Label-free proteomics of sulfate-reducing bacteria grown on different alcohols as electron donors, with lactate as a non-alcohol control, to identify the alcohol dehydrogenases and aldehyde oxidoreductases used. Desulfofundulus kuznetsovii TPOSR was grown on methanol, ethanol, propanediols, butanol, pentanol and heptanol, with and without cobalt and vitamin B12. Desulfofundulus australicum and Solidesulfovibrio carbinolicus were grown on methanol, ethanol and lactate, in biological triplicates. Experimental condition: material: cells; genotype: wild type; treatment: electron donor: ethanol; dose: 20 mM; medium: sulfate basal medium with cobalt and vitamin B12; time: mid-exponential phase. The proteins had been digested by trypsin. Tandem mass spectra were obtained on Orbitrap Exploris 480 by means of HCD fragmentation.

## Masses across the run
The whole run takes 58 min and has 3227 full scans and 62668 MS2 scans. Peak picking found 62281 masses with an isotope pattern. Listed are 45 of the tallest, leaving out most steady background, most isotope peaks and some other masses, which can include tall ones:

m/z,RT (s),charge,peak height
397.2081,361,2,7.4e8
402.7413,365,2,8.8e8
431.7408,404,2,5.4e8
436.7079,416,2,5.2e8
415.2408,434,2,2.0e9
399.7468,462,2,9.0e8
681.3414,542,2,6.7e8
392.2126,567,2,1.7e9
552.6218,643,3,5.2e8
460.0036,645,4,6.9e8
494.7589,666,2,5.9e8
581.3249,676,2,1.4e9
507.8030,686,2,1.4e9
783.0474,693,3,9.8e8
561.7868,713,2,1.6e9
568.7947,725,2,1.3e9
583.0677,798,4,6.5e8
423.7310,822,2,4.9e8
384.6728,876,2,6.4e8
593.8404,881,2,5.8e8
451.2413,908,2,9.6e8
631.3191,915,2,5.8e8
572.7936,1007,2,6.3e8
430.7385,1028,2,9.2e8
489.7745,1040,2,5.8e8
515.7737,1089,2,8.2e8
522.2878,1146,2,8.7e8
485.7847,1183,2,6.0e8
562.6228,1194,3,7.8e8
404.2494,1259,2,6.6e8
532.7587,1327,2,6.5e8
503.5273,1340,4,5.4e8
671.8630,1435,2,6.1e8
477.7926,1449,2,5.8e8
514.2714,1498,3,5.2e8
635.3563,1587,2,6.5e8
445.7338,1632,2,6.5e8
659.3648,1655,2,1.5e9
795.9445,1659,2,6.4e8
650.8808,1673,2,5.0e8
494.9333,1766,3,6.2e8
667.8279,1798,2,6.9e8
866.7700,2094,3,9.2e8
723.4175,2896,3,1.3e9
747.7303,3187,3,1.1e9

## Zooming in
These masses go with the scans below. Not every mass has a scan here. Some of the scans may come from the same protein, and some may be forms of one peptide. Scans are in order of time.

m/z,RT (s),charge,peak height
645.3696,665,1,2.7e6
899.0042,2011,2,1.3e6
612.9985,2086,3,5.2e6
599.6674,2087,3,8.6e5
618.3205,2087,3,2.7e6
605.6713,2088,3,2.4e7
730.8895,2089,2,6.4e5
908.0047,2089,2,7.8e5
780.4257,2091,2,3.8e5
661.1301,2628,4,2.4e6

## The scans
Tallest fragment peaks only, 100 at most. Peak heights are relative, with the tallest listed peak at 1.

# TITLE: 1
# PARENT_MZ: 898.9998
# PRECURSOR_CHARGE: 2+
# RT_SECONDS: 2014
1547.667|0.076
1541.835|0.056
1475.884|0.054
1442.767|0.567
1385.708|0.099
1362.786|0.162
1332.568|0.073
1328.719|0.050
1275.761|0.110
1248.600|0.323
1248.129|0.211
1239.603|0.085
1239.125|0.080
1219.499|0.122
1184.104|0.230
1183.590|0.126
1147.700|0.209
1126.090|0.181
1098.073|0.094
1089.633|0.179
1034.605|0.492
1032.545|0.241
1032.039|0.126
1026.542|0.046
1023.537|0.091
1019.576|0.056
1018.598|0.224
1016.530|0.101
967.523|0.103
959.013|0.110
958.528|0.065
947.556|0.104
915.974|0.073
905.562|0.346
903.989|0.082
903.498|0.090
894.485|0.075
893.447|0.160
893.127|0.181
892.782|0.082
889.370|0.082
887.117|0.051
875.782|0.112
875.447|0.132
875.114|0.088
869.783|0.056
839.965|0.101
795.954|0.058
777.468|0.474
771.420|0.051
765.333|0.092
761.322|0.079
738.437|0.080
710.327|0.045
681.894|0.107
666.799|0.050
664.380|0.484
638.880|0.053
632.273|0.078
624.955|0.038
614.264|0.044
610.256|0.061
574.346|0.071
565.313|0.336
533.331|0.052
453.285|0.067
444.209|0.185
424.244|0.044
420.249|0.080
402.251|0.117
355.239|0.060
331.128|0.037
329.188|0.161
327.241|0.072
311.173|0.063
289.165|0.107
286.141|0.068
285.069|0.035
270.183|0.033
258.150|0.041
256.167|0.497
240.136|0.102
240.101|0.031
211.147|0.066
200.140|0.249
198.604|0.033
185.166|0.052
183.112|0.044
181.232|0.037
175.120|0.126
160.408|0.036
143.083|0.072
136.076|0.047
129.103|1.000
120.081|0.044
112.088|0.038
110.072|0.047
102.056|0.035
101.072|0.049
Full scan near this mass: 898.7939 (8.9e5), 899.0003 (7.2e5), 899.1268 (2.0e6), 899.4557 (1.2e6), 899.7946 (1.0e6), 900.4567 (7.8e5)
Likeliest peptide: AALVGGD[Dehydrated]AAAAETALLTATK
Est. probability: 0.85
Other possibilities: none of these (confidence 0.15)
Ion assignments:
immonium E	102.056
y1-H2O	129.103
b2	143.083
b3	256.167
a4	327.241
b4	355.239
y4	420.249
y5	533.331
y17++	771.420
y9	947.556
y10	1018.598
y11	1089.633
y14	1328.719
y16	1442.767
y17	1541.835

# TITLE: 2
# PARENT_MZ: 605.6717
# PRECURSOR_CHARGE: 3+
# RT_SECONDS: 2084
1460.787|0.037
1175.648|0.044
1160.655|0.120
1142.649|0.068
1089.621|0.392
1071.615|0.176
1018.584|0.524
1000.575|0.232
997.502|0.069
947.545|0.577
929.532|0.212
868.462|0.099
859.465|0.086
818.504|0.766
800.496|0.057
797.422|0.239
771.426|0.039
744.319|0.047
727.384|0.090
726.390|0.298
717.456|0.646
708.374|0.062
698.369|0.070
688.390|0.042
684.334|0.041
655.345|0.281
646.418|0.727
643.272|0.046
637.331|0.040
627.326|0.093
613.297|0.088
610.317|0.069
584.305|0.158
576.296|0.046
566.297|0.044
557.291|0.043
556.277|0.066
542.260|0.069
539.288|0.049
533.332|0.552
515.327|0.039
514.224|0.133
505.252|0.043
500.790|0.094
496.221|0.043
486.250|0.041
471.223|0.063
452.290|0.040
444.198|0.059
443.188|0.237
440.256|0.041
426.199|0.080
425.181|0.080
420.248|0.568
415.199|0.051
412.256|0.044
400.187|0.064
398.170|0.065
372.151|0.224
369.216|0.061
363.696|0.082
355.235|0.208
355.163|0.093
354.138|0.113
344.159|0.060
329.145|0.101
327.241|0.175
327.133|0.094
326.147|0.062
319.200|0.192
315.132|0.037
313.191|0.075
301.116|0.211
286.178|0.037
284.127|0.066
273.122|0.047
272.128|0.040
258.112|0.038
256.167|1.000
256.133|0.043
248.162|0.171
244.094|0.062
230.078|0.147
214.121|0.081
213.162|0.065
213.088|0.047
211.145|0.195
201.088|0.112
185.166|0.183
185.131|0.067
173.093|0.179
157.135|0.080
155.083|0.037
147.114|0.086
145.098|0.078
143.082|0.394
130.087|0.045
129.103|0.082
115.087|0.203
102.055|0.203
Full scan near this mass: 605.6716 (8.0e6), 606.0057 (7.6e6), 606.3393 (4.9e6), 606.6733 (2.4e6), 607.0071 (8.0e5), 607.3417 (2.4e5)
Against scan 1, this peptide measures about 18.01 Da heavier. The peaks in common include scan 1's b2, b3, b4, y4, y5, y9, y10 and y11.
Likeliest peptide: AALVGGDAAAAETALLTATK
Est. probability: 0.99
Ion assignments:
immonium E	102.055
a2	115.087
y1-H2O	129.103
y1-NH3	130.087
b2	143.082
internal-TA-CO	145.098
y1	147.114
internal-TA-H2O	155.083
internal-AL-CO	157.135
internal-TA	173.093
internal-AL	185.131
internal-LV-CO	185.166
internal-AE	201.088
internal-LV	213.162
internal-VGG	214.121
internal-GGD	230.078
internal-GDA	244.094
y2	248.162
b3	256.167
internal-DAA	258.112
internal-AAE	272.128
internal-TAL	286.178
internal-GGDA	301.116
internal-GDAA	315.132
y3	319.200
a4	327.241
b4	355.235
b5	412.256
y4	420.248
y10-H2O++	500.790
y5-H2O	515.327
y5	533.332
b7-H2O	566.297
b7	584.305
b8-H2O	637.331
y6	646.418
b8	655.345
b9-H2O	708.374
y7	717.456
b10	797.422
y8-H2O	800.496
y8	818.504
b11	868.462
y9-H2O	929.532
y9	947.545
b12	997.502
y10-H2O	1000.575
y10	1018.584
y11-H2O	1071.615
y11	1089.621
y12-H2O	1142.649
y12	1160.655

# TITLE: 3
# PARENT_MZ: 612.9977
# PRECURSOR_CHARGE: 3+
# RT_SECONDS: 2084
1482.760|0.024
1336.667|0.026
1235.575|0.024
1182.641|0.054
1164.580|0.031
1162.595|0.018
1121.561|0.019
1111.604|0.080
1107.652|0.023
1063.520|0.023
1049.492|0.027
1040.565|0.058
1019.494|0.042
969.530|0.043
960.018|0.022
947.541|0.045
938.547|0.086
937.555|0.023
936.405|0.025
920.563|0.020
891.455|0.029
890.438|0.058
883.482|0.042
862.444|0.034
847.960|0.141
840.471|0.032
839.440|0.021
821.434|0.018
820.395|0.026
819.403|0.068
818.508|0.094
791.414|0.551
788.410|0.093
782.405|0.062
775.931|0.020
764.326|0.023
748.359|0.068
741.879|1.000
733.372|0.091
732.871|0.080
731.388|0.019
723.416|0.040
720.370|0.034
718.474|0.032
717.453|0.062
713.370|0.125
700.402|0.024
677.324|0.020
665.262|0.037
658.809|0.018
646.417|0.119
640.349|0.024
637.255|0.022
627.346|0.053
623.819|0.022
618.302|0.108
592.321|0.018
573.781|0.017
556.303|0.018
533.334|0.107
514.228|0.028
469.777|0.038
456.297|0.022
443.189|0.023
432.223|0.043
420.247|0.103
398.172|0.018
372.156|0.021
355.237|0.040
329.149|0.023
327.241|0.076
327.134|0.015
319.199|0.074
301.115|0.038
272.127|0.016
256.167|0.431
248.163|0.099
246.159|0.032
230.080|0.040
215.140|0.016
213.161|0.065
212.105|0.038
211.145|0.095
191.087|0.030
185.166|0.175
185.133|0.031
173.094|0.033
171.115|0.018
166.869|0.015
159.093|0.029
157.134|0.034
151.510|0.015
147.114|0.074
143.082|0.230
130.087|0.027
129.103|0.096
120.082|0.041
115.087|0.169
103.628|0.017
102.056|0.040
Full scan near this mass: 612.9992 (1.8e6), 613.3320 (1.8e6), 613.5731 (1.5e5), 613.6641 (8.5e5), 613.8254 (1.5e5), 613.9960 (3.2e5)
Against scan 2, this peptide measures about 21.98 Da heavier. Recurring here: scan 2's y1, y2, y3, y4, y5, y6, y7 and y8. Moved by the same mass: that scan's b12 to 1019.494, y9 to 969.530, y10 to 1040.565, y11 to 1111.604, y12 to 1182.641.
Likeliest peptide: AALVGGDAAAAETALLTATK + a sodium ion in place of a proton (+21.982 Da) (site open)
Est. probability: 0.90
Ion assignments:
a2	115.087
y1-H2O	129.103
y1-NH3	130.087
b2	143.082
y1	147.114
internal-TA	173.094
internal-LV-CO	185.166
internal-LV	213.161
internal-LT	215.140
internal-GGD	230.080
y2	248.163
b3	256.167
internal-GGDA	301.115
y3	319.199
a4	327.241
internal-VGGD	329.149
b4	355.237
y4	420.247
y5	533.334
y11++	556.303
y13++	627.346
y6	646.417
y15++	713.370
y7	717.453
y16-H2O++	732.871
y16-NH3++	733.372
y16++	741.879
y17-H2O++	782.405
y17++	791.414
y8	818.508
y18-NH3++	839.440
y18++	847.960
y19++	883.482
y9	969.530
b12	1019.494
y10	1040.565
y11	1111.604
y12	1182.641
y16	1482.760

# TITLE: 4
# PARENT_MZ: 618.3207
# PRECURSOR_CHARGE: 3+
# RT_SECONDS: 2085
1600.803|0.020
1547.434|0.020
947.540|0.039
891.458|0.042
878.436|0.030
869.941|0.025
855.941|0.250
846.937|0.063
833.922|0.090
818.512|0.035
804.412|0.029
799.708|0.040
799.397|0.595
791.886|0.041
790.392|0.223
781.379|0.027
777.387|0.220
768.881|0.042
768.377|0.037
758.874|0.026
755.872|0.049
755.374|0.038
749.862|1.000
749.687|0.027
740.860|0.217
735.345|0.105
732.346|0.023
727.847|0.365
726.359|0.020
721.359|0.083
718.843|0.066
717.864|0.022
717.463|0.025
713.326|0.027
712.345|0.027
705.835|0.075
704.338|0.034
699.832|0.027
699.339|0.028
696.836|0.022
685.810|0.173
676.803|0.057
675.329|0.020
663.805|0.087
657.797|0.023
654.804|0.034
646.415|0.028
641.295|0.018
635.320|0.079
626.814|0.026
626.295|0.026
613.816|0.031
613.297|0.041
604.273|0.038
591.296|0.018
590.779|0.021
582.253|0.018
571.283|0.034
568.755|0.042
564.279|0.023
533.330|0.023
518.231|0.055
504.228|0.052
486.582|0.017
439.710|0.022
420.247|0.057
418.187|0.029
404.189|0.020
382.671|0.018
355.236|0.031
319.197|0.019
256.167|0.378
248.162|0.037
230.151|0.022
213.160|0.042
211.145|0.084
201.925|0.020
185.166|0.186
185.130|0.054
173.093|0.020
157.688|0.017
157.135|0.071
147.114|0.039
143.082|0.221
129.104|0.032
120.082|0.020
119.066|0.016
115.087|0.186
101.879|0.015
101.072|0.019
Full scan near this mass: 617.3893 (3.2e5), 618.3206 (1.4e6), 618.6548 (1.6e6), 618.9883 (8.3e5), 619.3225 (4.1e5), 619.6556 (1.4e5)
Likeliest peptide: no reliable match

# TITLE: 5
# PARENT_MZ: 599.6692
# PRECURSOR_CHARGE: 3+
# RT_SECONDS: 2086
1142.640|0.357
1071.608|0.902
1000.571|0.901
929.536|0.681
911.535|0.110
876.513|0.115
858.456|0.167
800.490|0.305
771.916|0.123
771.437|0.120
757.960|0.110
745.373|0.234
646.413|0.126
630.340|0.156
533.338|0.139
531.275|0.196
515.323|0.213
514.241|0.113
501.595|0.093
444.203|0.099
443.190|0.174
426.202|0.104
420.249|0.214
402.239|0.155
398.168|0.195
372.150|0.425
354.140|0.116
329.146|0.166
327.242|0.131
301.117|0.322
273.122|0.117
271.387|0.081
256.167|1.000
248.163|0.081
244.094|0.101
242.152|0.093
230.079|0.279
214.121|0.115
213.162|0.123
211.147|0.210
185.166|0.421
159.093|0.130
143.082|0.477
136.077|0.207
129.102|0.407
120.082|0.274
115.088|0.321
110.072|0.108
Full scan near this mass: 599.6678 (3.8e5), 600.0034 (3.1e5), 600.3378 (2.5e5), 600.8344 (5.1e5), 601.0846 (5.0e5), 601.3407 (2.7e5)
Same neutral mass as scan 1, at another charge. A modification may sit on another residue here, which would move the fragments between the two sites. Shared peaks include scan 1's b2, b3, y4 and y5.
Likeliest peptide: AALVGGDAAAAET[Dehydrated]ALLTATK
Est. probability: 0.85
Other possibilities: none of these (confidence 0.15)
Ion assignments:
a2	115.088
y1-H2O	129.102
b2	143.082
internal-LV-CO	185.166
internal-LV	213.162
internal-VGG	214.121
internal-GGD	230.079
internal-GDA	244.094
y2	248.163
b3	256.167
internal-GGDA	301.117
internal-VGGD	329.146
y4-H2O	402.239
y4	420.249
y5-H2O	515.323
y5	533.338
y6	646.413
y8	800.490
y9-H2O	911.535
y9	929.536
y10	1000.571
y11	1071.608
y12	1142.640

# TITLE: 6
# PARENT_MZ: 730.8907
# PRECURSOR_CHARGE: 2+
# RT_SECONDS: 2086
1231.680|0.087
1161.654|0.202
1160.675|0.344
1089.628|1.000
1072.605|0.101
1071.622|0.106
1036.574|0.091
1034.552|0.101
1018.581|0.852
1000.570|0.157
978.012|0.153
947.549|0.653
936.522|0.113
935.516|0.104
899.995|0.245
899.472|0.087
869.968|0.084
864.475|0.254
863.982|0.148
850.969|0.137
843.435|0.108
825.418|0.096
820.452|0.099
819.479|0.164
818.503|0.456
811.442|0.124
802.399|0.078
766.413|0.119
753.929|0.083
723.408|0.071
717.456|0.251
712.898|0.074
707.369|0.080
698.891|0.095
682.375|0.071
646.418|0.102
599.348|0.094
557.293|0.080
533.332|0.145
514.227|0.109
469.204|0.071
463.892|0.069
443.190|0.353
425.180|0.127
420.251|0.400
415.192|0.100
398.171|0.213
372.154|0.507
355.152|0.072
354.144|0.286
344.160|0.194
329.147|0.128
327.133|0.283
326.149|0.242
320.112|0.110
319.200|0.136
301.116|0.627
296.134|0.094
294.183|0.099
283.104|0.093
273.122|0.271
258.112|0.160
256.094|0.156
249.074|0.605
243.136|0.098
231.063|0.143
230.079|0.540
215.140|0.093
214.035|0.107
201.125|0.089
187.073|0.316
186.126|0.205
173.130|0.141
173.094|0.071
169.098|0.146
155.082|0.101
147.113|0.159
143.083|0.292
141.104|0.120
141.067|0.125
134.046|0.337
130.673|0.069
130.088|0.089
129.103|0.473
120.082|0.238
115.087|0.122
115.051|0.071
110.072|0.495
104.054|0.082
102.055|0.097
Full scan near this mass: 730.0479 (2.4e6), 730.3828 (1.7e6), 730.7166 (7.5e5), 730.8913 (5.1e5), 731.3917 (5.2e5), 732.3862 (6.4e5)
Compared with scan 2, this peptide measures about 354.23 Da lighter. The two peak together, so the shorter may have broken off the longer in the ion source. Shared peaks include scan 2's y5, y6, y7, y8, y9, y10, y11 and y12. Moved by the same mass: that scan's b7 to 230.079 (b3 here), b8 to 301.116 (b4 here), b10 to 443.190 (b6 here), b11 to 514.227 (b7 here).
Likeliest peptide: GGDAAAAETALLTATK
Est. probability: 0.99
Ion assignments:
immonium E	102.055
b2	115.051
internal-AA-CO	115.087
y1-H2O	129.103
y1-NH3	130.088
internal-AA	143.083
y1	147.113
internal-TA-H2O	155.082
internal-TA	173.094
internal-DA	187.073
internal-LT	215.140
b3	230.079
internal-DAA	258.112
a4	273.122
b4-H2O	283.104
b4	301.116
y3	319.200
internal-DAAA	329.147
a5	344.160
b5-H2O	354.144
b5	372.154
y4	420.251
b6-H2O	425.180
b6	443.190
b7	514.227
y5	533.332
y6	646.418
y7	717.456
y8	818.503
y9	947.549
y10-H2O	1000.570
y10	1018.581
y11-H2O	1071.622
y11-NH3	1072.605
y11	1089.628
y12	1160.675
y13	1231.680

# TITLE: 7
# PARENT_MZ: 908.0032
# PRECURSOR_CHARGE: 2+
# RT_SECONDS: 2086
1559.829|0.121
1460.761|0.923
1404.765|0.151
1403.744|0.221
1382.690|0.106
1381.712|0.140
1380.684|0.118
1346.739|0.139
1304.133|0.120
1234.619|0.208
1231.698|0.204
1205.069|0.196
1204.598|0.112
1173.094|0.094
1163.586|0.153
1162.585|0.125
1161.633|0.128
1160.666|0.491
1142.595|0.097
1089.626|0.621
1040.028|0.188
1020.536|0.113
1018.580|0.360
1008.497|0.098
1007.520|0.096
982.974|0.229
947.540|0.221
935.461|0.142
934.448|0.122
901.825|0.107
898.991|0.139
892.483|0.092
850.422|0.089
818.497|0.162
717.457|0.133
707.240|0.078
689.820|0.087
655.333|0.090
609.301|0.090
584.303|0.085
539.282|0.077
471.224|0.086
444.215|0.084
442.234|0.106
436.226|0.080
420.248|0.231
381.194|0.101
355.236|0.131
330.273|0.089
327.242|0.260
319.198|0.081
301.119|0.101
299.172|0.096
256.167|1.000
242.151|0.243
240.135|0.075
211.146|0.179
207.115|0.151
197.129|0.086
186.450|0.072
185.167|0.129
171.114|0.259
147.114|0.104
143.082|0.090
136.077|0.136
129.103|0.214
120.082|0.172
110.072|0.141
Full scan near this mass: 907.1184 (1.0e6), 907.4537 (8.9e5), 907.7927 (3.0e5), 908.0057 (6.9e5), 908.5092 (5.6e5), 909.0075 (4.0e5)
The same neutral mass as scan 2, at another charge and at about the same time. Shared peaks include scan 2's y3, y4, y7, y8, y9, y10, y11 and y12.
Likeliest peptide: AALVGGDAAAAETALLTATK
Est. probability: 0.99
Ion assignments:
y1-H2O	129.103
b2	143.082
y1	147.114
b3	256.167
y3	319.198
a4	327.242
b4	355.236
y4	420.248
b7	584.303
b8	655.333
y7	717.457
y8	818.497
prec-H2O++	898.991
y9	947.540
y10	1018.580
y11	1089.626
y12	1160.666
y13	1231.698
y14	1346.739
y15	1403.744
y16	1460.761
y17	1559.829

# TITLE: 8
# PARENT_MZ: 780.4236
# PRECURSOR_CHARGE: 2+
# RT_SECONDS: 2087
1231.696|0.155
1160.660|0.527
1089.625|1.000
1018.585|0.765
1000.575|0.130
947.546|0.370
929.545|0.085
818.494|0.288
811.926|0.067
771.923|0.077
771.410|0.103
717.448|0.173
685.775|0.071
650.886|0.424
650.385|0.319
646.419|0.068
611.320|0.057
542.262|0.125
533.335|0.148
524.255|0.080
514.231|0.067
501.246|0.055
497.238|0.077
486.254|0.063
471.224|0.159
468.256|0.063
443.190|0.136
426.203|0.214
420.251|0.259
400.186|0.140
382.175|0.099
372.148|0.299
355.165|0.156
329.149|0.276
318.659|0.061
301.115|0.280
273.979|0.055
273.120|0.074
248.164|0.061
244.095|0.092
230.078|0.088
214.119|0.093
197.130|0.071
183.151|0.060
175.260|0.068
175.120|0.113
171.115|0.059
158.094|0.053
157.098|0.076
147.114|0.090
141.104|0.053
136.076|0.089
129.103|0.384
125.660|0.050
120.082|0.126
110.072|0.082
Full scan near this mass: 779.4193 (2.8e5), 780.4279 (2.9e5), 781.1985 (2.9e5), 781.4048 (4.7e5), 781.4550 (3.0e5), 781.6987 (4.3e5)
Compared with scan 6, this peptide measures about 99.07 Da heavier. Recurring here: scan 6's y6, y7, y8, y9, y10, y11, y12 and y13. Moved by the same mass: scan 6's b2 to 214.119 (b3 here), b3 to 329.149 (b4 here), b4 to 400.186 (b5 here), b5 to 471.224 (b6 here), b6 to 542.262 (b7 here).
Likeliest peptide: VGGDAAAAETALLTATK
Est. probability: 0.99
Ion assignments:
a2	129.103
y1	147.114
b2	157.098
b3	214.119
internal-GGD	230.078
internal-GDA	244.095
y2	248.164
internal-GGDA	301.115
b4	329.149
b5-H2O	382.175
b5	400.186
y4	420.251
b6	471.224
b7-H2O	524.255
y5	533.335
b7	542.262
y6	646.419
y7	717.448
prec-H2O++	771.410
y8	818.494
y9-H2O	929.545
y9	947.546
y10-H2O	1000.575
y10	1018.585
y11	1089.625
y12	1160.660
y13	1231.696

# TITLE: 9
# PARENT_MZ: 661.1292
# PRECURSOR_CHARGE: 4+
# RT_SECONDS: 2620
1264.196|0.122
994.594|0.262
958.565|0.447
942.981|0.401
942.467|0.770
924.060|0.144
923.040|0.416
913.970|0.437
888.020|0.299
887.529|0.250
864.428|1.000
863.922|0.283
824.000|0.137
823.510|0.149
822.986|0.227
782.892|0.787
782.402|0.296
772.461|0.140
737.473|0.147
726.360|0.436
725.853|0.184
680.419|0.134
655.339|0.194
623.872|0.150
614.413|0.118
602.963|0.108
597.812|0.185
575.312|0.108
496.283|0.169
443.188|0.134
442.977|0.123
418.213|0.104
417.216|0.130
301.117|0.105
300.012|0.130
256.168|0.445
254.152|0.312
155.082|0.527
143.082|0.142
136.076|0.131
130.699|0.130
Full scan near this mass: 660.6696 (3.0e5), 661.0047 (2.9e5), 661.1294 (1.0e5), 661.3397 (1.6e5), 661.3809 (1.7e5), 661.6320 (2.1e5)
Relative to scan 2, the neutral mass is about 826.49 Da heavier. The peaks in common include that scan's b2, b3 and b8.
Likeliest peptide: AALVGGDAAAAETALLTATKVLDKAATK
Est. probability: 0.90
Ion assignments:
b2	143.082
b3	256.168
internal-GGDA	301.117
y12++	623.872
b8	655.339
y13++	680.419
y15++	772.461
y16++	822.986
y17++	887.529
y18++	923.040
y19++	958.565

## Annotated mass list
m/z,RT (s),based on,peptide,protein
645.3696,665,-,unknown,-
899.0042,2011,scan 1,AALVGGD[Dehydrated]AAAAETALLTATK,rpsT
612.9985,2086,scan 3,AALVGGDAAAAETALLTATK with a sodium ion in place of a proton (+21.982 Da) (unlocalised),rpsT
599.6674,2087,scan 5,AALVGGDAAAAET[Dehydrated]ALLTATK,rpsT
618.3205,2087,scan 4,unknown,-
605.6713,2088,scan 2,AALVGGDAAAAETALLTATK,rpsT
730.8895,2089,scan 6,GGDAAAAETALLTATK,rpsT
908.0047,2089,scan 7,AALVGGDAAAAETALLTATK,rpsT
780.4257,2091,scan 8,VGGDAAAAETALLTATK,rpsT
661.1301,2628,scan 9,AALVGGDAAAAETALLTATKVLDKAATK,rpsT

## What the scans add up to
- Scans 1, 2, 3, 5, 6, 7, 8 and 9: 4 peptides of Small ribosomal subunit protein bS20 (rpsT, A0A4P6HLR1, Solidesulfovibrio carbinolicus). These scans cover residues 37-64 of its 89 residues.